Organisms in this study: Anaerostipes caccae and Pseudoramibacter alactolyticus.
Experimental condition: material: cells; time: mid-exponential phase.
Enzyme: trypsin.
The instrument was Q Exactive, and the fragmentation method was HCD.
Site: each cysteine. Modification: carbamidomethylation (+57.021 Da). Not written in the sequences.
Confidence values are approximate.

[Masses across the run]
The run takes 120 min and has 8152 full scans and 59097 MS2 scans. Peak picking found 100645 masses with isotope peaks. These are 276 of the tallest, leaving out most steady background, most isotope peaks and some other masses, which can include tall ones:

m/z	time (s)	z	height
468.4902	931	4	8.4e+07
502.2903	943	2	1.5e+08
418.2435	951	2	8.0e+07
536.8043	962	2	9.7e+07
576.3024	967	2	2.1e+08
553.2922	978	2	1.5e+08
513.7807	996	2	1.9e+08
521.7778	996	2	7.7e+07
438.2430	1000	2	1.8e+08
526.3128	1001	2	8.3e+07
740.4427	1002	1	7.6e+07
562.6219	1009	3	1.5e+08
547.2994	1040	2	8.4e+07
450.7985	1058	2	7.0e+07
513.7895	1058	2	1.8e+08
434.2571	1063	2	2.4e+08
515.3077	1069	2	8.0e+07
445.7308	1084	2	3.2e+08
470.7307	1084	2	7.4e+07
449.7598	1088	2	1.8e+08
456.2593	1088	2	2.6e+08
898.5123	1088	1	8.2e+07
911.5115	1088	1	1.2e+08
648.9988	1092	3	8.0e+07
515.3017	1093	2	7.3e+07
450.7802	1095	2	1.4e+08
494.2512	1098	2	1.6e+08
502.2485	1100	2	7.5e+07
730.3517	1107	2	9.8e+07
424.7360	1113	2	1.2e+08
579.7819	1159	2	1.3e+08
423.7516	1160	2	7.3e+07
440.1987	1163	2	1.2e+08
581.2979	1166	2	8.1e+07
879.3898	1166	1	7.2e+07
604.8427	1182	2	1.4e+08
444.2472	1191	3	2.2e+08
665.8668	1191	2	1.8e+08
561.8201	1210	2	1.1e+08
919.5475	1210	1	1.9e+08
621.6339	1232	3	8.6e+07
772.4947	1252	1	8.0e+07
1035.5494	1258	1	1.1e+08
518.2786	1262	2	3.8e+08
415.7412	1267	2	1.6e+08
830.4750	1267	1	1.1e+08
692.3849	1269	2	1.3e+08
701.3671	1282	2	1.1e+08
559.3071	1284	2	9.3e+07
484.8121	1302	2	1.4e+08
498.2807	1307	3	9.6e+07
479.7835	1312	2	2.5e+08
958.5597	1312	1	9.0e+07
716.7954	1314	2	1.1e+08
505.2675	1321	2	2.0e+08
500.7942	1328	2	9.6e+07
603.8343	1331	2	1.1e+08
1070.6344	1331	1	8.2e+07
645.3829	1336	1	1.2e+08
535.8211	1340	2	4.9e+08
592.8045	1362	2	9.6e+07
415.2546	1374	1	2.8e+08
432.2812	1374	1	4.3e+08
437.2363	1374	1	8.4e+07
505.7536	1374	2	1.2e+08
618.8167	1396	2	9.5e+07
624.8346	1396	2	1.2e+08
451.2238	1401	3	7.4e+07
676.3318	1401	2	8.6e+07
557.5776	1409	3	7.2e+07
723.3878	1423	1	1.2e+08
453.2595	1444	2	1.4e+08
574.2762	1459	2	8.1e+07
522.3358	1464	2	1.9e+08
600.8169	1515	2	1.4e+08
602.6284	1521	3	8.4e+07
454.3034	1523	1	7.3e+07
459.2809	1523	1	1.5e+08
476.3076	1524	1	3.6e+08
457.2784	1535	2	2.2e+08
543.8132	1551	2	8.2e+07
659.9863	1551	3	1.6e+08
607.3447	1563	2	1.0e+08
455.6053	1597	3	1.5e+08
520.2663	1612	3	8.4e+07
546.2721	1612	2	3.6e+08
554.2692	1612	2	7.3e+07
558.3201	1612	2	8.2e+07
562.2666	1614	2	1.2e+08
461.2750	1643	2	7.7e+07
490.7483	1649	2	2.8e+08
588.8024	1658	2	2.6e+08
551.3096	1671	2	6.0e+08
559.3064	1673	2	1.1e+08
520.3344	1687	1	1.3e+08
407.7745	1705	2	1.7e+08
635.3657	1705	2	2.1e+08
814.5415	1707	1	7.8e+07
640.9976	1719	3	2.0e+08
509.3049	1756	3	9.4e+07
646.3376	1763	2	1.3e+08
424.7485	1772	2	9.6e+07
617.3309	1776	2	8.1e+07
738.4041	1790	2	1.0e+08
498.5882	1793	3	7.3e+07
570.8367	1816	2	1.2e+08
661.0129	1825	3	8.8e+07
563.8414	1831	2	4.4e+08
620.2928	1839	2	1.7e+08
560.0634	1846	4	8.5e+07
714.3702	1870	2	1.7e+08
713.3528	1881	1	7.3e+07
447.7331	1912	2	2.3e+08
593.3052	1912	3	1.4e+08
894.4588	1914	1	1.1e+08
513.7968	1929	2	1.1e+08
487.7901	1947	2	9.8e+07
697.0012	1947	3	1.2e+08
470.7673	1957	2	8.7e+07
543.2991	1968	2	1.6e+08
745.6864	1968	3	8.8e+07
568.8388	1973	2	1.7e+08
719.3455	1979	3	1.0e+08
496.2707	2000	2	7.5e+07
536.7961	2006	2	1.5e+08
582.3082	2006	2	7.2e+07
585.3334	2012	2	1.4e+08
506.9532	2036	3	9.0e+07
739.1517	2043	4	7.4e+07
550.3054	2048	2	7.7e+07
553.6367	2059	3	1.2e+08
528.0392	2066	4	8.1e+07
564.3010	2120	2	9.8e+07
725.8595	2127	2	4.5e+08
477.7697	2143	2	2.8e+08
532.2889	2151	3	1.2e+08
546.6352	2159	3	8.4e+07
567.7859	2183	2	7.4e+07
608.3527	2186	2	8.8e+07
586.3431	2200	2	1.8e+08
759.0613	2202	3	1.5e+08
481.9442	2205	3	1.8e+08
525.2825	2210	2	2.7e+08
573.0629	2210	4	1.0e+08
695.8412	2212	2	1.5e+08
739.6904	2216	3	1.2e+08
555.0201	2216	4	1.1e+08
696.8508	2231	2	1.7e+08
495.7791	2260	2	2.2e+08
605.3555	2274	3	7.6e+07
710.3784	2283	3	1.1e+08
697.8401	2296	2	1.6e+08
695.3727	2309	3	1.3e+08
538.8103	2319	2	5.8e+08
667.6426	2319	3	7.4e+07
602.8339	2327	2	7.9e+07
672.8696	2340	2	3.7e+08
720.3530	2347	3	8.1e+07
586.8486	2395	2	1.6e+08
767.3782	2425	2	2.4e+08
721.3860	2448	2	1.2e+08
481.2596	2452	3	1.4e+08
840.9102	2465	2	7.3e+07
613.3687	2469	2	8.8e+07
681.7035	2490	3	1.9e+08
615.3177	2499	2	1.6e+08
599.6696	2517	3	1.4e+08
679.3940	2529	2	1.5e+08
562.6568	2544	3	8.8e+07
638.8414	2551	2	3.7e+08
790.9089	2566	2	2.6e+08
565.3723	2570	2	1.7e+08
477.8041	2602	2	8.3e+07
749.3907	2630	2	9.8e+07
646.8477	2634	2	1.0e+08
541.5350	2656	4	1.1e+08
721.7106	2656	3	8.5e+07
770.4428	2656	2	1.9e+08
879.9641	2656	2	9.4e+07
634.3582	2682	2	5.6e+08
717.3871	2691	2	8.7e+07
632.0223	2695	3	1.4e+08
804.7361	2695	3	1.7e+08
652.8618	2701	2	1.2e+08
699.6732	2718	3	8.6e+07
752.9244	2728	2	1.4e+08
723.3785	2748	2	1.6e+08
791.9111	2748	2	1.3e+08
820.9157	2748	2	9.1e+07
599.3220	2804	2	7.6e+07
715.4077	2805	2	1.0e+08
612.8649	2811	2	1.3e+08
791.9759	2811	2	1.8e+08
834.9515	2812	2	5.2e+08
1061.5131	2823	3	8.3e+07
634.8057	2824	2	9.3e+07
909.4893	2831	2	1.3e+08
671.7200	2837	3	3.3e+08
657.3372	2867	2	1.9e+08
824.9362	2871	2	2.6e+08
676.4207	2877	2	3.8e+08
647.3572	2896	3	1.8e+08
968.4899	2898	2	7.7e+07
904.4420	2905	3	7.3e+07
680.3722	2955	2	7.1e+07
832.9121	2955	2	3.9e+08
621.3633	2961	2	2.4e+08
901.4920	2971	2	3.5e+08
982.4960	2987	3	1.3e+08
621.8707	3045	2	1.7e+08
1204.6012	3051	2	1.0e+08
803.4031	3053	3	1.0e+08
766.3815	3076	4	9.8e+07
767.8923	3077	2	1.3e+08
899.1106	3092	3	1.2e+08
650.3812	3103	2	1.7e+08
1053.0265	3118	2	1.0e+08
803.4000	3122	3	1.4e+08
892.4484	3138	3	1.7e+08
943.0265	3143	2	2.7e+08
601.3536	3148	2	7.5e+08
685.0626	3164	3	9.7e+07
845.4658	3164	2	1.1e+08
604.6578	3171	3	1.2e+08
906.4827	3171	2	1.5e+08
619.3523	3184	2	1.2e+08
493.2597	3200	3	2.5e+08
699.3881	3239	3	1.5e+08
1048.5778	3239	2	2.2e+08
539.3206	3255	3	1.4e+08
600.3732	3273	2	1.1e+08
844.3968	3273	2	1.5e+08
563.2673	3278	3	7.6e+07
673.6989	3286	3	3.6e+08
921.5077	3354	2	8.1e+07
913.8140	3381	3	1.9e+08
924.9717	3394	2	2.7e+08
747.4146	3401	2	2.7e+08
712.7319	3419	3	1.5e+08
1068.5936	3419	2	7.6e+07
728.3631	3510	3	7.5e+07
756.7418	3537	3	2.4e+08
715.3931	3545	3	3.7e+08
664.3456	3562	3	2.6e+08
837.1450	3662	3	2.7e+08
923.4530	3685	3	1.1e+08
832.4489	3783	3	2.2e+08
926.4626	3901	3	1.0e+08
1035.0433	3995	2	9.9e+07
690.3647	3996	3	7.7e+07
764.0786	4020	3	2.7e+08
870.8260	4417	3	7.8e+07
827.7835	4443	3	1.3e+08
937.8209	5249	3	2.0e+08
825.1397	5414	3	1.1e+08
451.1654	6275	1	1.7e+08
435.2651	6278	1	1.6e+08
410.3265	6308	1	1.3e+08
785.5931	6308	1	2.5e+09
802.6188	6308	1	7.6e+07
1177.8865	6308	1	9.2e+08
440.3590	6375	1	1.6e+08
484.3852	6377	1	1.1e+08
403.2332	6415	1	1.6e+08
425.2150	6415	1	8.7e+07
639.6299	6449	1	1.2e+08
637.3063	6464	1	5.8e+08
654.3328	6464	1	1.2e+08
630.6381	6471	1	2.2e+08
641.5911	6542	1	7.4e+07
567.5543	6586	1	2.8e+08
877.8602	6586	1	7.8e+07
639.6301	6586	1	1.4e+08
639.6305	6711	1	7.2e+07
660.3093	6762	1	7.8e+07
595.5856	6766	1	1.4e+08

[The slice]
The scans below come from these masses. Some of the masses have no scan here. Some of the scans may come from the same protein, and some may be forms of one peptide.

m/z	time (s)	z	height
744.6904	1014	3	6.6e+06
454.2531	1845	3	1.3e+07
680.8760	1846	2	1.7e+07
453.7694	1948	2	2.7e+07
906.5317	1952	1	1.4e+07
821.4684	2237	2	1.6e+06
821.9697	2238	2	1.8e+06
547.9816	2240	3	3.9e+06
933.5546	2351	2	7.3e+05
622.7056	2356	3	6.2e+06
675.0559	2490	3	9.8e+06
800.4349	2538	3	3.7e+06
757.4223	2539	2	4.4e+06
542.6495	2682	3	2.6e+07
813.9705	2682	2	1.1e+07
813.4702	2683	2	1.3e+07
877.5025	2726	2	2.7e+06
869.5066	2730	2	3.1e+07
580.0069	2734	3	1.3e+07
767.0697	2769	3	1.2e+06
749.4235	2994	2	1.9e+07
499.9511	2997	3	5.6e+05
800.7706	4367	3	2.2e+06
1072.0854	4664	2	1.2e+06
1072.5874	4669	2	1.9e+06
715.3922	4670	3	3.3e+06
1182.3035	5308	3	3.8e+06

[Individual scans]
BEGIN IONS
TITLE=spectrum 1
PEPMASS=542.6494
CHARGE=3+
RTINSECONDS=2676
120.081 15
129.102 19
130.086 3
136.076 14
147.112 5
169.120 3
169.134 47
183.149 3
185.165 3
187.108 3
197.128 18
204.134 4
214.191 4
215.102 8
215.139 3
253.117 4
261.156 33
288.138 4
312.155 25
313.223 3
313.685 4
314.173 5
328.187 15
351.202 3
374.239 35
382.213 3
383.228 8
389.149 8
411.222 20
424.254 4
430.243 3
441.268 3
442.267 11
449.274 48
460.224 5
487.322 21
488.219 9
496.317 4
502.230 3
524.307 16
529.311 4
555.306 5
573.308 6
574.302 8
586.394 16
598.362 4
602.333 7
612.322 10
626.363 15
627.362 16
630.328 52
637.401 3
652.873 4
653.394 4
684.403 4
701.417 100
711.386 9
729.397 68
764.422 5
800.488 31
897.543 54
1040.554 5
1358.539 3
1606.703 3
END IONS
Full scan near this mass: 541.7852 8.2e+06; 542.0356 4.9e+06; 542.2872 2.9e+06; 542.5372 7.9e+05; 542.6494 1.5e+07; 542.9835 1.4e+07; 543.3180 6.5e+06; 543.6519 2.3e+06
Assignment: KLAEMGVPVDVIIGGK
Confidence in the match: very high
Protein: Oxidoreductase NAD-binding domain protein (ANACAC_02626, B0MGB6, Anaerostipes caccae)
Annotated peaks: {"129.102": "y1-H2O+", "130.086": "y1-NH3+", "147.112": "y1+", "169.134": "VP-CO internal", "187.108": "y2-NH3+", "197.128": "VP internal", "204.134": "y2+", "214.191": "a2+", "215.102": "VD internal", "261.156": "y3+", "288.138": "MGV internal", "312.155": "PVD internal", "313.223": "b3+", "314.173": "LAE internal", "328.187": "DVI internal", "374.239": "y4+", "389.149": "AEMG internal", "411.222": "VPVD internal", "424.254": "b4-H2O+", "441.268": "DVII internal", "442.267": "b4+", "449.274": "y9++", "487.322": "y5+", "524.307": "PVDVI internal", "573.308": "b5+", "586.394": "y6+", "602.333": "a6+", "612.322": "b6-H2O+", "630.328": "b6+", "701.417": "y7+", "711.386": "b7-H2O+", "729.397": "b7+", "800.488": "y8+", "897.543": "y9+", "1040.554": "b10+"}

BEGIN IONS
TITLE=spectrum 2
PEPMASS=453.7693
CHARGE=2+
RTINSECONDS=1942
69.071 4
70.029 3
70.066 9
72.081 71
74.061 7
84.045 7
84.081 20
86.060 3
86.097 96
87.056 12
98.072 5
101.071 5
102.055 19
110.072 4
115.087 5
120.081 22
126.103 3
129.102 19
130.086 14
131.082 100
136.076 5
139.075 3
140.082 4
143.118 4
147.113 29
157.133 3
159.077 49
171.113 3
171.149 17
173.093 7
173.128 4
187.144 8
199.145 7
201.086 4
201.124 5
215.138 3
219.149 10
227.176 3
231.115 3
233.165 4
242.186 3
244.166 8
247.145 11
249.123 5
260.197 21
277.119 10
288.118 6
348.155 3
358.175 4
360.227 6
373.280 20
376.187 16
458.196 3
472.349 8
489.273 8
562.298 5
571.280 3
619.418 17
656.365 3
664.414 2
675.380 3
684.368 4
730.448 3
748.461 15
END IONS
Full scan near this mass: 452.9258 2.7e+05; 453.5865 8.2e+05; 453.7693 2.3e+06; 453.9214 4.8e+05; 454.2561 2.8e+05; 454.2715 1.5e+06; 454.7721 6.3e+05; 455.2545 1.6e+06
Assignment: SAEFVILK
Confidence in the match: very high
Protein: Oxidoreductase NAD-binding domain protein (ANACAC_02626, B0MGB6, Anaerostipes caccae)
Annotated peaks: {"72.081": "immonium V", "84.045": "immonium E-H2O", "84.081": "immonium K-NH3", "86.097": "immonium L/I", "102.055": "immonium E", "120.081": "immonium F", "129.102": "y1-H2O+", "130.086": "y1-NH3+", "131.082": "a2+", "147.113": "y1+", "159.077": "b2+", "173.093": "AE-CO internal", "201.086": "AE internal", "219.149": "FV-CO internal", "227.176": "IL internal", "242.186": "y2-H2O+", "247.145": "FV internal", "249.123": "EF-CO internal", "260.197": "y2+", "277.119": "EF internal", "288.118": "b3+", "348.155": "AEF internal", "358.175": "EFV-H2O internal", "360.227": "FVI internal", "373.280": "y3+", "376.187": "EFV internal", "472.349": "y4+", "489.273": "EFVI internal", "619.418": "y5+", "730.448": "y6-H2O+", "748.461": "y6+"}
Likely also present: EGRDILIGFNPK (3+, m/z 453.59): y2+ 244.166, b4+ 458.196, y5+ 562.298, b5+ 571.280, y6+ 675.380, b6+ 684.368

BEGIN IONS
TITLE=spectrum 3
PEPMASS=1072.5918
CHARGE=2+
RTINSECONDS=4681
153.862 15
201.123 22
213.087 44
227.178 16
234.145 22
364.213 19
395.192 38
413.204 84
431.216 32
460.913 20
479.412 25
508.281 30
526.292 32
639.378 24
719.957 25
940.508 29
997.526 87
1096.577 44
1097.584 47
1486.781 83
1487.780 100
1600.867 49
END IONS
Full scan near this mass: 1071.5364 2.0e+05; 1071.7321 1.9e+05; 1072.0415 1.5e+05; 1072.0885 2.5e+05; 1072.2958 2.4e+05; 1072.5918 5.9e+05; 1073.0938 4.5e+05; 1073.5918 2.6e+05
Assignment: ETVTIIYQVVGYSTELLSK isolated at M+1
Confidence in the match: high
Protein: Oxidoreductase NAD-binding domain protein (ANACAC_02626, B0MGB6, Anaerostipes caccae)
Annotated peaks: {"201.123": "TV internal", "213.087": "b2-H2O+", "227.178": "II internal", "234.145": "y2+", "413.204": "b4-H2O+", "431.216": "b4+", "526.292": "b5-H2O+", "639.378": "b6-H2O+", "940.508": "y8+", "997.526": "y9+", "1096.577": "y10+", "1097.584": "y10+ M+1", "1486.781": "y13+", "1487.780": "y13+ M+1"}

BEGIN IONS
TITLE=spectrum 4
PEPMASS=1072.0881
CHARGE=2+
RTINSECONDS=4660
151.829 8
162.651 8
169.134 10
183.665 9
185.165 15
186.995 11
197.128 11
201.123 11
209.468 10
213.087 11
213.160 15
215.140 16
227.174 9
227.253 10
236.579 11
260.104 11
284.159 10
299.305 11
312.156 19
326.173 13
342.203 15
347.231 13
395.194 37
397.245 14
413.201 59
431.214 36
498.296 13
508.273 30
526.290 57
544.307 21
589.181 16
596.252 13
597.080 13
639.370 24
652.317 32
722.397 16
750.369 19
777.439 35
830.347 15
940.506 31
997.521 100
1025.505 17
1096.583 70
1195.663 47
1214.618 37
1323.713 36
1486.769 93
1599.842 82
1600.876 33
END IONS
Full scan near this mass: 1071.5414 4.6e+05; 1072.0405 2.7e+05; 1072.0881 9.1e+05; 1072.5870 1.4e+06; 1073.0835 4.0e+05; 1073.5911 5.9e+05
Assignment: ETVTIIYQVVGYSTELLSK
Confidence in the match: very high
Protein: Oxidoreductase NAD-binding domain protein (ANACAC_02626, B0MGB6, Anaerostipes caccae)
Annotated peaks: {"197.128": "TI-H2O internal", "201.123": "TV internal", "213.087": "b2-H2O+", "215.140": "TI internal", "227.174": "II internal", "312.156": "b3-H2O+", "347.231": "y3+", "413.201": "b4-H2O+", "431.214": "b4+", "526.290": "b5-H2O+", "544.307": "b5+", "639.370": "b6-H2O+", "777.439": "y7+", "940.506": "y8+", "997.521": "y9+", "1096.583": "y10+", "1195.663": "y11+", "1323.713": "y12+", "1486.769": "y13+", "1599.842": "y14+"}

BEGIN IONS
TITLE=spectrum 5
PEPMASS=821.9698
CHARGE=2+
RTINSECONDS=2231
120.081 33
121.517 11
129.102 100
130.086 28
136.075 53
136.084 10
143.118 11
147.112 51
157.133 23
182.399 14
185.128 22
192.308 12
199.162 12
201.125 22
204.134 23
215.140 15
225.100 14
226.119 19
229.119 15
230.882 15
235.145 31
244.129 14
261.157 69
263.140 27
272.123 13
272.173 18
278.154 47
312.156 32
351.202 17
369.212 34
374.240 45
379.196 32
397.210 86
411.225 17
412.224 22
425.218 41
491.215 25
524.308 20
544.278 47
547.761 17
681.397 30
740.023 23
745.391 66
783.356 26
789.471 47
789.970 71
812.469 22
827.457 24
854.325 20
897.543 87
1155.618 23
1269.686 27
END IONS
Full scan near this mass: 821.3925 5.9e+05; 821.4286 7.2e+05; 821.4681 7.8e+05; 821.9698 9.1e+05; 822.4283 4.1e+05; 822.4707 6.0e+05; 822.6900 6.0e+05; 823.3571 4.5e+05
Assignment: KLAEM(+15.99)GVPVDVIIGGK isolated at M+1
Confidence in the match: high
Protein: Oxidoreductase NAD-binding domain protein (ANACAC_02626, B0MGB6, Anaerostipes caccae)
Annotated peaks: {"129.102": "y1-H2O+", "130.086": "y1-NH3+", "147.112": "y1+", "204.134": "y2+", "244.129": "y3-NH3+", "261.157": "y3+", "312.156": "PVD internal", "374.240": "y4+", "411.225": "VPVD internal", "524.308": "PVDVI internal", "681.397": "b7-CH4SO+", "745.391": "b7+", "789.471": "precursor-CH4SO++", "789.970": "precursor-CH4SO++ M+1", "812.469": "precursor-H2O++", "897.543": "y9+", "1155.618": "b11+"}

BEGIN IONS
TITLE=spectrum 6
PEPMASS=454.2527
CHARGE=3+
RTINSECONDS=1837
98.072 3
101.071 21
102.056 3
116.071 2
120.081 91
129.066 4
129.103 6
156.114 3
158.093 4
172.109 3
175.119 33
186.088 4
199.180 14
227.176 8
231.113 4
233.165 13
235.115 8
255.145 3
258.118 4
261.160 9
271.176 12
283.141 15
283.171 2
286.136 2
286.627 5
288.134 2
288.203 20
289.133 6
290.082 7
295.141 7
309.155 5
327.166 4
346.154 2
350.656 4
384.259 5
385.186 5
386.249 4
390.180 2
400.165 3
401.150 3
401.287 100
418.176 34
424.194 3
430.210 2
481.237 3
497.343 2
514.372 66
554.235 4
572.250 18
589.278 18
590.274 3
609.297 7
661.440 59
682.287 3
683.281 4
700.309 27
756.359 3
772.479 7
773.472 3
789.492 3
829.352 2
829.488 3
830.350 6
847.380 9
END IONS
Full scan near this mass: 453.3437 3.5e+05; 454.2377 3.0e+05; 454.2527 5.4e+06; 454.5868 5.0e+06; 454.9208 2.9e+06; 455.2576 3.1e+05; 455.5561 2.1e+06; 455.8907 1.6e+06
Assignment: KCEPGQFIIIR
Confidence in the match: very high
Protein: Oxidoreductase NAD-binding domain protein (ANACAC_02626, B0MGB6, Anaerostipes caccae)
Annotated peaks: {"101.071": "immonium Q", "102.056": "immonium E", "120.081": "immonium F", "158.093": "y1-NH3+", "175.119": "y1+", "186.088": "GQ internal", "199.180": "II-CO internal", "227.176": "II internal", "233.165": "FI-CO internal", "258.118": "b4++", "261.160": "FI internal", "271.176": "y2-NH3+", "283.141": "PGQ internal", "286.627": "b5++", "288.203": "y2+", "289.133": "b2+", "290.082": "CE internal", "350.656": "b6++", "384.259": "y3-NH3+", "390.180": "a3+", "400.165": "b3-H2O+", "401.150": "b3-NH3+", "401.287": "y3+", "418.176": "b3+", "424.194": "b7++", "430.210": "PGQF internal", "497.343": "y4-NH3+", "514.372": "y4+", "554.235": "b5-H2O+", "572.250": "b5+", "661.440": "y5+", "683.281": "b6-NH3+", "700.309": "b6+", "772.479": "y6-NH3+", "789.492": "y6+", "829.488": "y7-NH3+", "830.350": "b7-NH3+", "847.380": "b7+"}

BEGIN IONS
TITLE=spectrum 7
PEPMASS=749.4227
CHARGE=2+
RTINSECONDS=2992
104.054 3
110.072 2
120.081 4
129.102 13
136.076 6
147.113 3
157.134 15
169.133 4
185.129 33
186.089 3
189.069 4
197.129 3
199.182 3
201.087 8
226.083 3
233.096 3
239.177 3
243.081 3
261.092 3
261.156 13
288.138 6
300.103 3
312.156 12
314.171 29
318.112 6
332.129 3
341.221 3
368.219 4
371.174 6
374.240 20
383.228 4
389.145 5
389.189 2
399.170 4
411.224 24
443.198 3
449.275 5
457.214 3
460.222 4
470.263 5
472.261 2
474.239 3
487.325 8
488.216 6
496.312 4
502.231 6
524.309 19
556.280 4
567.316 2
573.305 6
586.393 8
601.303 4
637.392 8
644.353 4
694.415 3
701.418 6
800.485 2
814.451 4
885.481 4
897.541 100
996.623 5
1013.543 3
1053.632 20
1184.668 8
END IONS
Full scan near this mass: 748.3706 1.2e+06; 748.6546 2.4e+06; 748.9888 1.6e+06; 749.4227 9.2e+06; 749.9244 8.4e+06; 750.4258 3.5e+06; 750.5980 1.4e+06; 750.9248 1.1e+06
Compared with scan 1, this peptide measures about 128.10 Da lighter. Recurring here: that scan's y3+, y4+, y5+, y6+, y7+, y8+, y9+ and y9++. Moved by the same mass: that scan's b3+ to 185.129 (b2+ here), b4+ to 314.171 (b3+ here), b6+ to 502.231 (b5+ here), b7+ to 601.303 (b6+ here).
Assignment: LAEMGVPVDVIIGGK
Confidence in the match: very high
Protein: Oxidoreductase NAD-binding domain protein (ANACAC_02626, B0MGB6, Anaerostipes caccae)
Annotated peaks: {"104.054": "immonium M", "129.102": "y1-H2O+", "147.113": "y1+", "157.134": "a2+", "169.133": "VP-CO internal", "185.129": "b2+", "189.069": "MG internal", "197.129": "VP internal", "201.087": "AE internal", "233.096": "EM-CO internal", "243.081": "EM-H2O internal", "261.092": "EM internal", "261.156": "y3+", "288.138": "MGV internal", "300.103": "EMG-H2O internal", "312.156": "PVD internal", "314.171": "b3+", "318.112": "EMG internal", "332.129": "AEM internal", "341.221": "IIGG internal", "374.240": "y4+", "411.224": "VPVD internal", "449.275": "y9++", "474.239": "a5+", "487.325": "y5+", "502.231": "b5+", "524.309": "PVDVI internal", "573.305": "a6+", "586.393": "y6+", "601.303": "b6+", "637.392": "PVDVII internal", "701.418": "y7+", "800.485": "y8+", "897.541": "y9+", "1053.632": "y11+", "1184.668": "y12+"}

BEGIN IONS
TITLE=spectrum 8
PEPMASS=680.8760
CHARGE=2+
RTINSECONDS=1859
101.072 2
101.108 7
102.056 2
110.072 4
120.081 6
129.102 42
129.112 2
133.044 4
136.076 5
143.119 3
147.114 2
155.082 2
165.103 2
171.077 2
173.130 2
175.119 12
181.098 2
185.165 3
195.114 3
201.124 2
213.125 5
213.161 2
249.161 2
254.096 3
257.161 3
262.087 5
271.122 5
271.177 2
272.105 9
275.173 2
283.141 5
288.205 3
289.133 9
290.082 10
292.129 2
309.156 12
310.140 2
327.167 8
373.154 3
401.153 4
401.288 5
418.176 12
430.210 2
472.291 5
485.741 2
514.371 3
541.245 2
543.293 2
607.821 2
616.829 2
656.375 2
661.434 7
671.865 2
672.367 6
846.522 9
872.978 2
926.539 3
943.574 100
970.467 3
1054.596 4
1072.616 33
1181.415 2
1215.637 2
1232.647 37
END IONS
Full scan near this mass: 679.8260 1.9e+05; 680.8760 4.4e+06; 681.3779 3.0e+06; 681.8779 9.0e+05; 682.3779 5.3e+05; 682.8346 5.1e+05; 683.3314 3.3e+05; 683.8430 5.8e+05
The same neutral mass as scan 6, at another charge and at about the same time. Recurring here: that scan's b2+, b3+, y1+, y2+, y3+, y4+ and y5+.
Assignment: KCEPGQFIIIR
Confidence in the match: very high
Protein: Oxidoreductase NAD-binding domain protein (ANACAC_02626, B0MGB6, Anaerostipes caccae)
Annotated peaks: {"101.072": "immonium Q", "101.108": "a1+", "102.056": "immonium E", "120.081": "immonium F", "133.044": "immonium C(cam)", "155.082": "PG internal", "175.119": "y1+", "262.087": "CE-CO internal", "271.122": "b2-H2O+", "271.177": "y2-NH3+", "272.105": "b2-NH3+", "283.141": "PGQ internal", "288.205": "y2+", "289.133": "b2+", "290.082": "CE internal", "401.153": "b3-NH3+", "401.288": "y3+", "418.176": "b3+", "430.210": "PGQF internal", "472.291": "y8++", "514.371": "y4+", "543.293": "PGQFI internal", "607.821": "y10-H2O++", "616.829": "y10++", "656.375": "PGQFII internal", "661.434": "y5+", "671.865": "precursor-H2O++", "672.367": "precursor-NH3++", "846.522": "y7+", "926.539": "y8-NH3+", "943.574": "y8+", "1054.596": "y9-H2O+", "1072.616": "y9+", "1232.647": "y10+"}

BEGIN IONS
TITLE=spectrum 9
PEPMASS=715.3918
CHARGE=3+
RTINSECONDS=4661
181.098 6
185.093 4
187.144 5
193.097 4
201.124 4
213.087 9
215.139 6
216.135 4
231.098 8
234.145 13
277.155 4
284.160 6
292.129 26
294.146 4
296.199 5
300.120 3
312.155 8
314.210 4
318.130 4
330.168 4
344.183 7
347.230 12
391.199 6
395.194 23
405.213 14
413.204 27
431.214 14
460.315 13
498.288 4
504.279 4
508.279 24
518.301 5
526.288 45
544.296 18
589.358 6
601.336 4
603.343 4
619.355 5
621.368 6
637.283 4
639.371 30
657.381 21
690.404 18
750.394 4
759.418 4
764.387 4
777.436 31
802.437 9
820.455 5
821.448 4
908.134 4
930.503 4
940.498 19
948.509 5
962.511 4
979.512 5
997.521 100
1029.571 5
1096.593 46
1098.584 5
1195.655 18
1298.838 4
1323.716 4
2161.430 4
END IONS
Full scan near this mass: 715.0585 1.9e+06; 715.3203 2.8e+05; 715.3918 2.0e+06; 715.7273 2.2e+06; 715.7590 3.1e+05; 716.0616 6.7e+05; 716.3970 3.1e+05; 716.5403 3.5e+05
Assignment: ETVTIIYQVVGYSTELLSK isolated at M+1
Confidence in the match: very high
Protein: Oxidoreductase NAD-binding domain protein (ANACAC_02626, B0MGB6, Anaerostipes caccae)
Annotated peaks: {"187.144": "TI-CO internal", "201.124": "TV internal", "213.087": "b2-H2O+", "215.139": "TI internal", "216.135": "y2-H2O+", "231.098": "b2+", "234.145": "y2+", "277.155": "IY internal", "292.129": "YQ internal", "296.199": "VTI-H2O internal", "300.120": "STE-H2O internal", "312.155": "b3-H2O+", "314.210": "VTI internal", "318.130": "STE internal", "330.168": "b3+", "344.183": "TEL internal", "347.230": "y3+", "391.199": "YQV internal", "405.213": "IYQ internal", "413.204": "b4-H2O+", "431.214": "b4+", "460.315": "y4+", "504.279": "IYQV internal", "518.301": "IIYQ internal", "526.288": "b5-H2O+", "544.296": "b5+", "589.358": "y5+", "639.371": "b6-H2O+", "657.381": "b6+", "690.404": "y6+", "759.418": "y7-H2O+", "777.436": "y7+", "802.437": "b7-H2O+", "820.455": "b7+", "930.503": "b8-H2O+", "940.498": "y8+", "948.509": "b8+", "979.512": "y9-H2O+", "997.521": "y9+", "1029.571": "b9-H2O+", "1096.593": "y10+", "1195.655": "y11+", "1323.716": "y12+"}

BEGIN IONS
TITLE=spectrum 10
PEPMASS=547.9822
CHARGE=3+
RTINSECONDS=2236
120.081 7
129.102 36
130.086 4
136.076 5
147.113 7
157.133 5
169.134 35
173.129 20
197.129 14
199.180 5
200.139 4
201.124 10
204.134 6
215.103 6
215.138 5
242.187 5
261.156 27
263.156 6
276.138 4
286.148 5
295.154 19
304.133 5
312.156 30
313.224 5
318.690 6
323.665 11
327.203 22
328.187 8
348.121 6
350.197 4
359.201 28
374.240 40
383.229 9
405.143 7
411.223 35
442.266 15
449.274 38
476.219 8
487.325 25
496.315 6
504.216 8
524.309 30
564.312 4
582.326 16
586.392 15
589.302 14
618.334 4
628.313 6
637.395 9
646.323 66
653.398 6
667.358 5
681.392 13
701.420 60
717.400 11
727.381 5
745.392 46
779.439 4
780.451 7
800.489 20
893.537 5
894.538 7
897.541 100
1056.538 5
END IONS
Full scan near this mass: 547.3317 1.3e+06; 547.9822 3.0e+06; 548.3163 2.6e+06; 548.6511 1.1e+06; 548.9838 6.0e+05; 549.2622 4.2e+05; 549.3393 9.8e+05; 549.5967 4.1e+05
Relative to scan 1, the neutral mass is about 16.00 Da heavier. Shared peaks include that scan's y3+, y4+, y5+, y6+, y7+, y8+, y9+ and y9++. Shifted by that mass: that scan's b5+ to 589.302, b6+ to 646.323, b7+ to 745.392, b10+ to 1056.538.
Assignment: KLAEM(+15.99)GVPVDVIIGGK
Confidence in the match: very high
Protein: Oxidoreductase NAD-binding domain protein (ANACAC_02626, B0MGB6, Anaerostipes caccae)
Annotated peaks: {"129.102": "y1-H2O+", "130.086": "y1-NH3+", "147.113": "y1+", "169.134": "VP-CO internal", "197.129": "VP internal", "204.134": "y2+", "215.103": "VD internal", "242.187": "b2+", "261.156": "y3+", "286.148": "b5-H2O++", "295.154": "b5++", "304.133": "M(+15.99)GV internal", "312.156": "PVD internal", "313.224": "b3+", "323.665": "b6++", "328.187": "DVI internal", "348.121": "AEM(+15.99) internal", "374.240": "y4+", "405.143": "AEM(+15.99)G internal", "411.223": "VPVD internal", "442.266": "b4+", "449.274": "y9++", "487.325": "y5+", "524.309": "PVDVI internal", "582.326": "b6-CH4SO+", "586.392": "y6+", "589.302": "b5+", "628.313": "b6-H2O+", "637.395": "PVDVII internal", "646.323": "b6+", "681.392": "b7-CH4SO+", "701.420": "y7+", "717.400": "a7+", "727.381": "b7-H2O+", "745.392": "b7+", "800.489": "y8+", "897.541": "y9+", "1056.538": "b10+"}

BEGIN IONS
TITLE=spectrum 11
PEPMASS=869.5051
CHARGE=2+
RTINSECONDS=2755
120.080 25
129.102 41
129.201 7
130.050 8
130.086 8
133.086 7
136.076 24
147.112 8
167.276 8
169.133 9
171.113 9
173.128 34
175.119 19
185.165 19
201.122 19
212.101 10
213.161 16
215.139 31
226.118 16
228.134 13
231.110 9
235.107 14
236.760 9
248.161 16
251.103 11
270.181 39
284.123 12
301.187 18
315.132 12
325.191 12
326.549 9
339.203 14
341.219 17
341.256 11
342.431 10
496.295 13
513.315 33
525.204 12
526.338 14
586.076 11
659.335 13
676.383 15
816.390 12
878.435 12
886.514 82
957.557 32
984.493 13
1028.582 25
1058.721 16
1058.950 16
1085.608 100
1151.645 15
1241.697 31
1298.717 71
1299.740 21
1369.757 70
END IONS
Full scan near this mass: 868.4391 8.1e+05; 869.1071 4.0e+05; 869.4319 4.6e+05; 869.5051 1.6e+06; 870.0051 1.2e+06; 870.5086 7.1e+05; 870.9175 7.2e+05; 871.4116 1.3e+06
Assignment: VLGVAGGVGAAPLYPQLR
Confidence in the match: very high
Protein: Oxidoreductase NAD-binding domain protein (ANACAC_02626, B0MGB6, Anaerostipes caccae)
Annotated peaks: {"136.076": "immonium Y", "171.113": "LG internal", "175.119": "y1+", "185.165": "a2+", "213.161": "b2+", "226.118": "PQ internal", "228.134": "GVA internal", "270.181": "b3+", "339.203": "PQL internal", "341.219": "LGVA internal", "496.295": "y4-NH3+", "513.315": "y4+", "676.383": "y5+", "886.514": "y7+", "957.557": "y8+", "1028.582": "y9+", "1085.608": "y10+", "1241.697": "y12+", "1298.717": "y13+", "1369.757": "y14+"}

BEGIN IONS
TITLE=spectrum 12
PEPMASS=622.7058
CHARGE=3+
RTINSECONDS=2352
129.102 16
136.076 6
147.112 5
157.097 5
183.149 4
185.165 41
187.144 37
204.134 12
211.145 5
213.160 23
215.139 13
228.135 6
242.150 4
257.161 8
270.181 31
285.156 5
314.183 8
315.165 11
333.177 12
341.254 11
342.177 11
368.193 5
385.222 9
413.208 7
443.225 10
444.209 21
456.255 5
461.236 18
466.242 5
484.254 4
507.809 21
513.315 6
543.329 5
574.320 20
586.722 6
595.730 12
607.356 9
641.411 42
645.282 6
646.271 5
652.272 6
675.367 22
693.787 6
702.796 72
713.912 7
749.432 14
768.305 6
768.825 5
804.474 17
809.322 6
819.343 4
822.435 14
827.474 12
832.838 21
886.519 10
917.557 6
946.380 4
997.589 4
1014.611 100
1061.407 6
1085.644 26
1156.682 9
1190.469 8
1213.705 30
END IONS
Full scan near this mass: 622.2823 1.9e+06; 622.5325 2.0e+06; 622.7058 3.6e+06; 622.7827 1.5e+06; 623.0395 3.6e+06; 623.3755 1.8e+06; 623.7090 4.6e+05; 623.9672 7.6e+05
Against scan 11, this peptide measures about 128.10 Da heavier. Recurring here: scan 11's b2+ and b3+. Shifted by that mass: that scan's y4+ to 641.411 (y5+ here), y5+ to 804.474 (y6+ here), y7+ to 1014.611 (y8+ here), y8+ to 1085.644 (y9+ here), y9+ to 1156.682 (y10+ here).
Assignment: VLGVAGGVGAAPLYPQLRK
Confidence in the match: very high
Protein: Oxidoreductase NAD-binding domain protein (ANACAC_02626, B0MGB6, Anaerostipes caccae)
Annotated peaks: {"129.102": "y1-H2O+", "136.076": "immonium Y", "147.112": "y1+", "157.097": "GV internal", "183.149": "PL-CO internal", "185.165": "a2+", "211.145": "PL internal", "213.160": "b2+", "228.135": "GVA internal", "242.150": "QL internal", "270.181": "b3+", "285.156": "GVAG internal", "507.809": "y8++", "543.329": "y9++", "607.356": "y11++", "641.411": "y5+", "713.912": "y14++", "749.432": "y15++", "804.474": "y6+", "827.474": "y17++", "917.557": "y7+", "997.589": "y8-NH3+", "1014.611": "y8+", "1085.644": "y9+", "1156.682": "y10+", "1213.705": "y11+"}

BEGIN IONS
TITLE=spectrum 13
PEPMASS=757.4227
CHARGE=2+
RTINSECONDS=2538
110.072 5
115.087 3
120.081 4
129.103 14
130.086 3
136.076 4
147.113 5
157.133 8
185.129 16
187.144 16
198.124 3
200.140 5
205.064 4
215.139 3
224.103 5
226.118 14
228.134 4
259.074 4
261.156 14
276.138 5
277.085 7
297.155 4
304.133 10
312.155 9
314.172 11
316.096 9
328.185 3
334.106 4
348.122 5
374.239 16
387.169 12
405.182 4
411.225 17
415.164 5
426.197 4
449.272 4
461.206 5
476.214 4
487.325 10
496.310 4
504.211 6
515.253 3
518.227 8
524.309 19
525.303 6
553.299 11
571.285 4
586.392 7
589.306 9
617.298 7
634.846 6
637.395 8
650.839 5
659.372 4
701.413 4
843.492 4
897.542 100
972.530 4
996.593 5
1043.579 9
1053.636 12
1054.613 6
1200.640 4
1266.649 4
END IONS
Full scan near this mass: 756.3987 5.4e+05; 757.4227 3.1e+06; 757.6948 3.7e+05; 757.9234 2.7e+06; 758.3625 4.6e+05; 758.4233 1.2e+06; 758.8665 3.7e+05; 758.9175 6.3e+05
Relative to scan 7, the neutral mass is about 16.00 Da heavier. The peaks in common include scan 7's y3+, y4+, y5+, y6+, y7+, y9+, y9++ and y11+. Shifted by that mass: scan 7's b5+ to 518.227, b6+ to 617.298.
Assignment: LAEM(+15.99)GVPVDVIIGGK
Confidence in the match: very high
Protein: Oxidoreductase NAD-binding domain protein (ANACAC_02626, B0MGB6, Anaerostipes caccae)
Annotated peaks: {"129.103": "y1-H2O+", "130.086": "y1-NH3+", "147.113": "y1+", "157.133": "a2+", "185.129": "b2+", "205.064": "M(+15.99)G internal", "228.134": "IGG internal", "259.074": "EM(+15.99)-H2O internal", "261.156": "y3+", "277.085": "EM(+15.99) internal", "304.133": "M(+15.99)GV internal", "312.155": "PVD internal", "314.172": "b3+", "316.096": "EM(+15.99)G-H2O internal", "328.185": "DVI internal", "334.106": "EM(+15.99)G internal", "348.122": "AEM(+15.99) internal", "374.239": "y4+", "411.225": "VPVD internal", "449.272": "y9++", "461.206": "b4+", "487.325": "y5+", "518.227": "b5+", "524.309": "PVDVI internal", "553.299": "b6-CH4SO+", "586.392": "y6+", "617.298": "b6+", "637.395": "PVDVII internal", "701.413": "y7+", "897.542": "y9+", "996.593": "y10+", "1053.636": "y11+"}

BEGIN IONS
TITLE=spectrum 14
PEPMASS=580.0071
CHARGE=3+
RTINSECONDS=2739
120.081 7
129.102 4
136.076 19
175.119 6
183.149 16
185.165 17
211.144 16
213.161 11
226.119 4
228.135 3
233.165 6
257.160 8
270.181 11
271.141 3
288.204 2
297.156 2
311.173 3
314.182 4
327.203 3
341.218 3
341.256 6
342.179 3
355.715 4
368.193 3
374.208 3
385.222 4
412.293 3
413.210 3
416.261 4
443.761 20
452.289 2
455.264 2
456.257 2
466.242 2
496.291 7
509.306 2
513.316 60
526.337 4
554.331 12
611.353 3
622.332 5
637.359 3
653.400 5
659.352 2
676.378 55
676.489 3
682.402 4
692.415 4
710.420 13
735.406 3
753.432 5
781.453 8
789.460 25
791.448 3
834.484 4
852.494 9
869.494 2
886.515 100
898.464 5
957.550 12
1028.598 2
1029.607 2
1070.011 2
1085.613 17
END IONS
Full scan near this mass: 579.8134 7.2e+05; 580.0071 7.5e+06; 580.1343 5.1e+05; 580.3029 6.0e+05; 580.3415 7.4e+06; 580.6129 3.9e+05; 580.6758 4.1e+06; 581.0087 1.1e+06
Same neutral mass as scan 11, in a different charge state and at about the same time. Recurring here: that scan's b3+, y1+, y4+, y5+, y7+, y8+, y9+ and y10+.
Assignment: VLGVAGGVGAAPLYPQLR
Confidence in the match: very high
Protein: Oxidoreductase NAD-binding domain protein (ANACAC_02626, B0MGB6, Anaerostipes caccae)
Annotated peaks: {"136.076": "immonium Y", "175.119": "y1+", "183.149": "PL-CO internal", "185.165": "a2+", "211.144": "PL internal", "213.161": "b2+", "226.119": "PQ internal", "228.135": "GVA internal", "257.160": "y4++", "270.181": "b3+", "271.141": "GGVG internal", "288.204": "y2+", "297.156": "GAAP internal", "341.218": "LGVA internal", "374.208": "PLY internal", "416.261": "y3+", "443.761": "y7++", "496.291": "y4-NH3+", "513.316": "y4+", "526.337": "a7+", "554.331": "b7+", "653.400": "b8+", "659.352": "y5-NH3+", "676.378": "y5+", "692.415": "b9-H2O+", "710.420": "b9+", "781.453": "b10+", "789.460": "y6+", "834.484": "b11-H2O+", "852.494": "b11+", "869.494": "y7-NH3+", "886.515": "y7+", "957.550": "y8+", "1028.598": "y9+", "1029.607": "y9+ M+1", "1085.613": "y10+"}

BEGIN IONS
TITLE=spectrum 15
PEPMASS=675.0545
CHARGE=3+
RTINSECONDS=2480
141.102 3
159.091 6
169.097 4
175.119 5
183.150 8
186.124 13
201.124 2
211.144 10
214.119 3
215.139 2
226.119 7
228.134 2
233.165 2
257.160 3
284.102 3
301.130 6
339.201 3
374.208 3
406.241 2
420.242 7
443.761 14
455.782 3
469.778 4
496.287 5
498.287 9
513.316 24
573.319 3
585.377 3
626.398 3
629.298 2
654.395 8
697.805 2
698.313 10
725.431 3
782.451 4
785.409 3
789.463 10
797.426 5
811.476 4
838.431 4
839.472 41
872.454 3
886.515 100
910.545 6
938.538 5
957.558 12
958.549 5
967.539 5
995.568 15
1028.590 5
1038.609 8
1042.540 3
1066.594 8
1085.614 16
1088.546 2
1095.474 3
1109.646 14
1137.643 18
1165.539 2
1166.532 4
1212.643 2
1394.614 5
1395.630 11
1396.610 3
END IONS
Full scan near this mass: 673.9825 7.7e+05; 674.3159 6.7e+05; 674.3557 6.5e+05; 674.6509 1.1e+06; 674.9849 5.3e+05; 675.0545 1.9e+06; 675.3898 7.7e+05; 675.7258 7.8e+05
Against scan 14, this peptide measures about 285.14 Da heavier. Shared peaks include that scan's y4+, y4++, y6+, y7+, y7++, y8+, y9+ and y10+. Shifted by that mass: that scan's b7+ to 839.472 (b9+ here), b8+ to 938.538 (b10+ here), b9+ to 995.568 (b11+ here), b10+ to 1066.594 (b12+ here), b11+ to 1137.643 (b13+ here).
Assignment: ERVLGVAGGVGAAPLYPQLR
Confidence in the match: very high
Protein: Oxidoreductase NAD-binding domain protein (ANACAC_02626, B0MGB6, Anaerostipes caccae)
Annotated peaks: {"141.102": "AP-CO internal", "169.097": "AP internal", "175.119": "y1+", "183.150": "PL-CO internal", "211.144": "PL internal", "214.119": "GGV internal", "226.119": "PQ internal", "228.134": "GVA internal", "257.160": "y4++", "339.201": "PQL internal", "374.208": "PLY internal", "420.242": "b9++", "443.761": "y7++", "469.778": "b10++", "496.287": "y4-NH3+", "498.287": "b11++", "513.316": "y4+", "626.398": "a6+", "654.395": "b6+", "725.431": "b7+", "782.451": "b8+", "789.463": "y6+", "811.476": "a9+", "839.472": "b9+", "886.515": "y7+", "910.545": "a10+", "938.538": "b10+", "957.558": "y8+", "995.568": "b11+", "1028.590": "y9+", "1038.609": "a12+", "1066.594": "b12+", "1085.614": "y10+", "1109.646": "a13+", "1137.643": "b13+"}

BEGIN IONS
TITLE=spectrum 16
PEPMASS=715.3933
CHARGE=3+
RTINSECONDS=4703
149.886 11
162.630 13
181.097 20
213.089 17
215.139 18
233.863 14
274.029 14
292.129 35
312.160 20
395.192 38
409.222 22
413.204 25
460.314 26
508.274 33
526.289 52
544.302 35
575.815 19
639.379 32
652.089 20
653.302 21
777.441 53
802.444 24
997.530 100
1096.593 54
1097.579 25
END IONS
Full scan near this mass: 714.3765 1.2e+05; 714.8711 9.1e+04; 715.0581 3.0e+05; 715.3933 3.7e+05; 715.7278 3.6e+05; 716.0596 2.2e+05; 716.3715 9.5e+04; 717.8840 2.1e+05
Assignment: ETVTIIYQVVGYSTELLSK isolated at M+1
Confidence in the match: high
Protein: Oxidoreductase NAD-binding domain protein (ANACAC_02626, B0MGB6, Anaerostipes caccae)
Annotated peaks: {"213.089": "b2-H2O+", "215.139": "TI internal", "292.129": "YQ internal", "312.160": "b3-H2O+", "413.204": "b4-H2O+", "460.314": "y4+", "526.289": "b5-H2O+", "544.302": "b5+", "639.379": "b6-H2O+", "777.441": "y7+", "802.444": "b7-H2O+", "997.530": "y9+", "1096.593": "y10+"}

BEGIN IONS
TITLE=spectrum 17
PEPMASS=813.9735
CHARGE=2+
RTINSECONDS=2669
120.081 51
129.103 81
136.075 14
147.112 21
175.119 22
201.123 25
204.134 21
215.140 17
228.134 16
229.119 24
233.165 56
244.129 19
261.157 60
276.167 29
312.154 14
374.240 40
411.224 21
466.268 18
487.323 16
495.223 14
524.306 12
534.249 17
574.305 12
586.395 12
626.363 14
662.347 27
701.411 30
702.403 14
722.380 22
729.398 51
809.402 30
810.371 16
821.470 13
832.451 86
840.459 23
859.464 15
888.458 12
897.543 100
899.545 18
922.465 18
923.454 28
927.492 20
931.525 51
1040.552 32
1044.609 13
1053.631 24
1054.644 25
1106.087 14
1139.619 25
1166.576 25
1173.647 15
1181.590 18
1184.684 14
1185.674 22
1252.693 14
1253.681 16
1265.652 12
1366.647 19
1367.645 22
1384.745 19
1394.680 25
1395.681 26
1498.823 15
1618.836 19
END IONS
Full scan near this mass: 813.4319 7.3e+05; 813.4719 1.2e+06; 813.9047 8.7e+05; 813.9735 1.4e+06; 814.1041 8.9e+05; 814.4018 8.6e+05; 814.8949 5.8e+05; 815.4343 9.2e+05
Assignment: KLAEMGVPVDVIIGGK isolated at M+1
Confidence in the match: very high
Protein: Oxidoreductase NAD-binding domain protein (ANACAC_02626, B0MGB6, Anaerostipes caccae)
Annotated peaks: {"129.103": "y1-H2O+", "147.112": "y1+", "204.134": "y2+", "228.134": "IGG internal", "244.129": "y3-NH3+", "261.157": "y3+", "312.154": "PVD internal", "374.240": "y4+", "411.224": "VPVD internal", "487.323": "y5+", "524.306": "PVDVI internal", "586.395": "y6+", "701.411": "y7+", "729.398": "b7+", "897.543": "y9+", "1040.552": "b10+", "1053.631": "y11+", "1139.619": "b11+", "1184.684": "y12+", "1252.693": "b12+", "1384.745": "y14+"}

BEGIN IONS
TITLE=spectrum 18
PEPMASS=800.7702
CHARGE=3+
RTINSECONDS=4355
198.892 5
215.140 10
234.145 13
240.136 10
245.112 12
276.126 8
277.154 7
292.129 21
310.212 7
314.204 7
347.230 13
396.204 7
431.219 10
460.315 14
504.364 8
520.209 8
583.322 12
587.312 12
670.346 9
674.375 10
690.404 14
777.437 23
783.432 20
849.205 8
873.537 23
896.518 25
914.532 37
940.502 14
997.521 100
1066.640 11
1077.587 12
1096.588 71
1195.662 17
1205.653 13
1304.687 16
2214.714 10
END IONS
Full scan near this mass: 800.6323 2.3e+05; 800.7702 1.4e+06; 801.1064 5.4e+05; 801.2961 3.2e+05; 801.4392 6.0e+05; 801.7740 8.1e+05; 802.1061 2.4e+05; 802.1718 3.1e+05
Relative to scan 4, the neutral mass is about 257.13 Da heavier. The peaks in common include scan 4's y3+, y7+, y8+, y9+, y10+ and y11+.
Assignment: EKETVTIIYQVVGYSTELLSK
Confidence in the match: very high
Protein: Oxidoreductase NAD-binding domain protein (ANACAC_02626, B0MGB6, Anaerostipes caccae)
Annotated peaks: {"215.140": "TI internal", "234.145": "y2+", "240.136": "b2-H2O+", "277.154": "IY internal", "292.129": "YQ internal", "347.230": "y3+", "431.219": "ETVT internal", "460.315": "y4+", "587.312": "b5+", "670.346": "b6-H2O+", "690.404": "y6+", "777.437": "y7+", "783.432": "b7-H2O+", "896.518": "b8-H2O+", "914.532": "b8+", "940.502": "y8+", "997.521": "y9+", "1077.587": "b9+", "1096.588": "y10+", "1195.662": "y11+", "1205.653": "b10+"}

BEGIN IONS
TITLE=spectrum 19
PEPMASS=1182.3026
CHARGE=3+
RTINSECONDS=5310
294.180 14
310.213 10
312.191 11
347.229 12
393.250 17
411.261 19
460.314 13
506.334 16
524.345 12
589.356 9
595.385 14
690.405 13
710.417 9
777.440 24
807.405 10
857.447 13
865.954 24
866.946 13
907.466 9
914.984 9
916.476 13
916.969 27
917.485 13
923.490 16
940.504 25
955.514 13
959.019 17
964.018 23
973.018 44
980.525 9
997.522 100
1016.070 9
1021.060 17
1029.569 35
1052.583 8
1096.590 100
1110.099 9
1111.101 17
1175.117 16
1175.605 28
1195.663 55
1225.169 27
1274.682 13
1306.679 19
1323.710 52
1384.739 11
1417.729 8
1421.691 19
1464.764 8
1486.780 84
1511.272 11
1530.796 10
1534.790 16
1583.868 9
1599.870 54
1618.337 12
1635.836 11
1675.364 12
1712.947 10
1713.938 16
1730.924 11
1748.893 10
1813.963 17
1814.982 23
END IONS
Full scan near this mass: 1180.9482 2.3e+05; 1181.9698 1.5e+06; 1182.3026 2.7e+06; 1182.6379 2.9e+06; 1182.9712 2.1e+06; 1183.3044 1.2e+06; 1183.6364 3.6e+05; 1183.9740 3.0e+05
Assignment: VPLTIADYDREKETVTIIYQVVGYSTELLSK isolated at M+1
Confidence in the match: very high
Protein: Oxidoreductase NAD-binding domain protein (ANACAC_02626, B0MGB6, Anaerostipes caccae)
Annotated peaks: {"294.180": "PLT-H2O internal", "310.213": "b3+", "312.191": "PLT internal", "347.229": "y3+", "393.250": "b4-H2O+", "411.261": "b4+", "460.314": "y4+", "506.334": "b5-H2O+", "524.345": "b5+", "589.356": "y5+", "595.385": "b6+", "690.405": "y6+", "710.417": "b7+", "777.440": "y7+", "807.405": "b14-H2O++", "857.447": "b15-NH3++", "865.954": "b15++", "907.466": "b16-H2O++", "916.476": "b16++", "940.504": "y8+", "964.018": "b17-H2O++", "973.018": "b17++", "997.522": "y9+", "1021.060": "b18-NH3++", "1029.569": "b18++", "1096.590": "y10+", "1111.101": "b19++", "1175.117": "b20++", "1195.663": "y11+", "1306.679": "y12-NH3+", "1323.710": "y12+", "1417.729": "y24++", "1486.780": "y13+", "1530.796": "b13+", "1599.870": "y14+", "1712.947": "y15+", "1713.938": "y15+ M+1", "1730.924": "b15+"}

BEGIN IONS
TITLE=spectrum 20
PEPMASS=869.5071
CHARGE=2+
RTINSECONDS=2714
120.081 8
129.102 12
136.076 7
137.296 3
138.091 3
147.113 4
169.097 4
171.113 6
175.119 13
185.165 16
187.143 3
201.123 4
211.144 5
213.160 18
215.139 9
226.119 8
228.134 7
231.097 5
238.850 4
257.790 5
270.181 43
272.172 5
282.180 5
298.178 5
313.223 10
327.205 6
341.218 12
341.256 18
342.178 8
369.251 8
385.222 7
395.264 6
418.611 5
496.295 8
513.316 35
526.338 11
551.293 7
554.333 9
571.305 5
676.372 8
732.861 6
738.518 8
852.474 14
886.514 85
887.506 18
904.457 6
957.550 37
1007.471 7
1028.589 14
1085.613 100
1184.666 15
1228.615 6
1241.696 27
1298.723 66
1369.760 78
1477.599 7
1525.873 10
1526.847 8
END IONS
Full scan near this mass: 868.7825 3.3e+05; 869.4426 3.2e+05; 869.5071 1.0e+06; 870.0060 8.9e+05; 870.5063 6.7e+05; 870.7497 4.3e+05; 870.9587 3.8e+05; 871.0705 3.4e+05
Same neutral mass as scan 14, in a different charge state and at about the same time. Recurring here: scan 14's b7+, y1+, y4+, y5+, y7+, y8+, y9+ and y10+.
Assignment: VLGVAGGVGAAPLYPQLR
Confidence in the match: very high
Protein: Oxidoreductase NAD-binding domain protein (ANACAC_02626, B0MGB6, Anaerostipes caccae)
Annotated peaks: {"136.076": "immonium Y", "169.097": "AP internal", "171.113": "LG internal", "175.119": "y1+", "185.165": "a2+", "211.144": "PL internal", "213.160": "b2+", "226.119": "PQ internal", "228.134": "GVA internal", "270.181": "b3+", "282.180": "APL internal", "341.218": "LGVA internal", "341.256": "a4+", "369.251": "b4+", "496.295": "y4-NH3+", "513.316": "y4+", "526.338": "a7+", "554.333": "b7+", "676.372": "y5+", "886.514": "y7+", "957.550": "y8+", "1028.589": "y9+", "1085.613": "y10+", "1184.666": "y11+", "1241.696": "y12+", "1298.723": "y13+", "1369.760": "y14+"}

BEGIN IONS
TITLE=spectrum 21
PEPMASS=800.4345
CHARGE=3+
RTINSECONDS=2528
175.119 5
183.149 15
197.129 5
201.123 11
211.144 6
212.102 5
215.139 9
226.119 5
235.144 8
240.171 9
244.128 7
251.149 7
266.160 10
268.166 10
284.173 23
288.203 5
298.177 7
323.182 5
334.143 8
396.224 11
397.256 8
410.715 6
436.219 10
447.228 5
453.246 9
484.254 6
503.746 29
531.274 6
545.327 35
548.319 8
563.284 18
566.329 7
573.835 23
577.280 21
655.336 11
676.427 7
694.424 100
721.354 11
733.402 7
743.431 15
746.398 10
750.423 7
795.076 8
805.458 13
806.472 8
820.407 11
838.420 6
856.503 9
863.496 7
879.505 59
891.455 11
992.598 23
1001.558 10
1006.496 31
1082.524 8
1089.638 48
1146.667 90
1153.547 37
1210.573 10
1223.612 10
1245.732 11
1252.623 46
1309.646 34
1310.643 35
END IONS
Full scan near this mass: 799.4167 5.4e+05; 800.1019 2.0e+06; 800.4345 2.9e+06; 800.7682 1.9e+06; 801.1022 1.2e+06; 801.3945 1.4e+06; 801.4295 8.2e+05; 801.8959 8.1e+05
Assignment: KKEGDYVADFVGPLGQPSILHK isolated at M+1
Confidence in the match: very high
Protein: Oxidoreductase NAD-binding domain protein (ANACAC_02626, B0MGB6, Anaerostipes caccae)
Annotated peaks: {"183.149": "PL-CO internal", "201.123": "SI internal", "211.144": "PL internal", "226.119": "QP internal", "240.171": "b2-NH3+", "251.149": "LH internal", "266.160": "y2-H2O+", "268.166": "GPL internal", "284.173": "y2+", "298.177": "PSI internal", "334.143": "ADF internal", "396.224": "PLGQ internal", "397.256": "y3+", "410.715": "b7++", "503.746": "b9++", "545.327": "y10++", "548.319": "PSILH internal", "573.835": "y11++", "577.280": "b10++", "655.336": "b12++", "694.424": "y6+", "721.354": "b6+", "805.458": "y7-NH3+", "879.505": "y8+", "891.455": "b8+", "992.598": "y9+", "1006.496": "b9+", "1089.638": "y10+", "1146.667": "y11+", "1153.547": "b10+", "1245.732": "y12+", "1252.623": "b11+", "1309.646": "b12+", "1310.643": "b12+ M+1"}

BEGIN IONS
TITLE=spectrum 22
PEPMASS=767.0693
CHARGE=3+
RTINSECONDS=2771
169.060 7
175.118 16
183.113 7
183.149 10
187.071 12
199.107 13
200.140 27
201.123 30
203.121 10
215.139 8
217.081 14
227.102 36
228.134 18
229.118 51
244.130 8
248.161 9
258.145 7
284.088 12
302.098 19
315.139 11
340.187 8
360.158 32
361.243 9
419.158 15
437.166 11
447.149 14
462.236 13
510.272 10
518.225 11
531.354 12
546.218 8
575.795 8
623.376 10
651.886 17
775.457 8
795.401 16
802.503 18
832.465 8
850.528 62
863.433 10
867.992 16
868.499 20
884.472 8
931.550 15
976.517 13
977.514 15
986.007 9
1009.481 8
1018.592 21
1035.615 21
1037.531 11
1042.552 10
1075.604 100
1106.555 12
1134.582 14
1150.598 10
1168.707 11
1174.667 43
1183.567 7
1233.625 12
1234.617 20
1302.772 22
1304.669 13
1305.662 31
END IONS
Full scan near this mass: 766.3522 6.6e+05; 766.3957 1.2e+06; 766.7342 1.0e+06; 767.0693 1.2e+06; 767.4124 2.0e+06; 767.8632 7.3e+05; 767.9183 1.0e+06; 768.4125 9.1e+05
Assignment: EGDYVADFVGPLGQPSILHKR isolated at M+1
Confidence in the match: high
Protein: Oxidoreductase NAD-binding domain protein (ANACAC_02626, B0MGB6, Anaerostipes caccae)
Annotated peaks: {"169.060": "b2-H2O+", "175.118": "y1+", "187.071": "b2+", "284.088": "b3-H2O+", "302.098": "b3+", "447.149": "b4-H2O+", "546.218": "b5-H2O+", "623.376": "y11++", "651.886": "y12++", "832.465": "y15++", "850.528": "y7+", "867.992": "y16++", "868.499": "y16++ M+1", "1018.592": "y9-NH3+", "1035.615": "y9+", "1302.772": "y12+"}

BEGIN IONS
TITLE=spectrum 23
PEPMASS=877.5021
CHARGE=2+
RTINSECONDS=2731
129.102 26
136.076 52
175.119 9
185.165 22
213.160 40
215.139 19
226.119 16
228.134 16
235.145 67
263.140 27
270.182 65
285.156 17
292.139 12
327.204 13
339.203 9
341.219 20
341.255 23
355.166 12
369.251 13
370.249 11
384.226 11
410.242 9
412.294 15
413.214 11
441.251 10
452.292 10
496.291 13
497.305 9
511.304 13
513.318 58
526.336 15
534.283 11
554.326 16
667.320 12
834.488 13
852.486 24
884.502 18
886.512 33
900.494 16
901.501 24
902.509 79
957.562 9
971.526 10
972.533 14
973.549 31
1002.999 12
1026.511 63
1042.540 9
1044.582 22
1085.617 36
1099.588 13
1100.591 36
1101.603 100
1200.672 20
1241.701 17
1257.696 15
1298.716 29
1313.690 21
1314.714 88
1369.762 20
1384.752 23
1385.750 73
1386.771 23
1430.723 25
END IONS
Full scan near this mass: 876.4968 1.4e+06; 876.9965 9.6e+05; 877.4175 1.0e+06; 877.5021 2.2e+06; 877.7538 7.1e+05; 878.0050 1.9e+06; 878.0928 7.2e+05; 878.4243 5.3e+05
Compared with scan 20, the neutral mass is about 15.99 Da heavier. The peaks in common include scan 20's b2+, b3+, b4+, b7+, y1+ and y4+. Moved by the same mass: that scan's y7+ to 902.509, y8+ to 973.549, y9+ to 1044.582, y10+ to 1101.603, y11+ to 1200.672.
Assignment: VLGVAGGVGAAP(+15.99)LYPQLR
Confidence in the match: moderate
Protein: Oxidoreductase NAD-binding domain protein (ANACAC_02626, B0MGB6, Anaerostipes caccae), if the peptide is right
Annotated peaks: {"136.076": "immonium Y", "175.119": "y1+", "185.165": "a2+", "213.160": "b2+", "226.119": "PQ internal", "228.134": "GVA internal", "270.182": "b3+", "285.156": "GVAG internal", "339.203": "PQL internal", "341.219": "LGVA internal", "341.255": "a4+", "369.251": "b4+", "496.291": "y4-NH3+", "497.305": "b6+", "513.318": "y4+", "526.336": "a7+", "554.326": "b7+", "834.488": "b11-H2O+", "852.486": "b11+", "902.509": "y7+", "973.549": "y8+", "1044.582": "y9+", "1101.603": "y10+", "1200.672": "y11+", "1241.701": "b14+", "1257.696": "y12+", "1314.714": "y13+", "1385.750": "y14+"}

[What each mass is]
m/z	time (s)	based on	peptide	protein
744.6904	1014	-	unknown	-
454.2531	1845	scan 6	KCEPGQFIIIR	Oxidoreductase NAD-binding domain protein (B0MGB6)
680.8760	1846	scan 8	KCEPGQFIIIR	Oxidoreductase NAD-binding domain protein (B0MGB6)
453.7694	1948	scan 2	SAEFVILK	Oxidoreductase NAD-binding domain protein (B0MGB6)
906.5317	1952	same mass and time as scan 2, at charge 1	SAEFVILK	Oxidoreductase NAD-binding domain protein (B0MGB6)
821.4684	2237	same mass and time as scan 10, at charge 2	KLAEM(+15.99)GVPVDVIIGGK	Oxidoreductase NAD-binding domain protein (B0MGB6)
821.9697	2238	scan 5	KLAEM(+15.99)GVPVDVIIGGK isolated at M+1	Oxidoreductase NAD-binding domain protein (B0MGB6)
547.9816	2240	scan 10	KLAEM(+15.99)GVPVDVIIGGK	Oxidoreductase NAD-binding domain protein (B0MGB6)
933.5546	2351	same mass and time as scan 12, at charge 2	VLGVAGGVGAAPLYPQLRK	Oxidoreductase NAD-binding domain protein (B0MGB6)
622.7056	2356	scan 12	VLGVAGGVGAAPLYPQLRK	Oxidoreductase NAD-binding domain protein (B0MGB6)
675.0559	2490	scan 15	ERVLGVAGGVGAAPLYPQLR	Oxidoreductase NAD-binding domain protein (B0MGB6)
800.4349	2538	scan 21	KKEGDYVADFVGPLGQPSILHK isolated at M+1	Oxidoreductase NAD-binding domain protein (B0MGB6)
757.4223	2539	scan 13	LAEM(+15.99)GVPVDVIIGGK	Oxidoreductase NAD-binding domain protein (B0MGB6)
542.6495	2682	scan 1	KLAEMGVPVDVIIGGK	Oxidoreductase NAD-binding domain protein (B0MGB6)
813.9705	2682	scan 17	KLAEMGVPVDVIIGGK isolated at M+1	Oxidoreductase NAD-binding domain protein (B0MGB6)
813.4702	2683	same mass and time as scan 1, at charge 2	KLAEMGVPVDVIIGGK	Oxidoreductase NAD-binding domain protein (B0MGB6)
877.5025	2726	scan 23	VLGVAGGVGAAP(+15.99)LYPQLR (uncertain)	Oxidoreductase NAD-binding domain protein (B0MGB6), if the peptide is right
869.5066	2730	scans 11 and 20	VLGVAGGVGAAPLYPQLR	Oxidoreductase NAD-binding domain protein (B0MGB6)
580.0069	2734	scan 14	VLGVAGGVGAAPLYPQLR	Oxidoreductase NAD-binding domain protein (B0MGB6)
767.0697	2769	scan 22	EGDYVADFVGPLGQPSILHKR isolated at M+1	Oxidoreductase NAD-binding domain protein (B0MGB6)
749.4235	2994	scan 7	LAEMGVPVDVIIGGK	Oxidoreductase NAD-binding domain protein (B0MGB6)
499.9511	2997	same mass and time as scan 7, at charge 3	LAEMGVPVDVIIGGK	Oxidoreductase NAD-binding domain protein (B0MGB6)
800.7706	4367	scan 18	EKETVTIIYQVVGYSTELLSK	Oxidoreductase NAD-binding domain protein (B0MGB6)
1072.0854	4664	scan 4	ETVTIIYQVVGYSTELLSK	Oxidoreductase NAD-binding domain protein (B0MGB6)
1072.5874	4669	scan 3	ETVTIIYQVVGYSTELLSK isolated at M+1	Oxidoreductase NAD-binding domain protein (B0MGB6)
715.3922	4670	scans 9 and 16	ETVTIIYQVVGYSTELLSK isolated at M+1	Oxidoreductase NAD-binding domain protein (B0MGB6)
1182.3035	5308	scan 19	VPLTIADYDREKETVTIIYQVVGYSTELLSK isolated at M+1	Oxidoreductase NAD-binding domain protein (B0MGB6)

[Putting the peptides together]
- Scans 1, 2, 3, 4, 5, 6, 7, 8, 9, 10, 11, 12, 13, 14, 15, 16, 17, 18, 19, 20, 21 and 22: 12 peptides of Oxidoreductase NAD-binding domain protein (ANACAC_02626, B0MGB6, Anaerostipes caccae). These scans cover residues 11-21 and 29-126 of its 257 residues. Scan 23 may belong here too.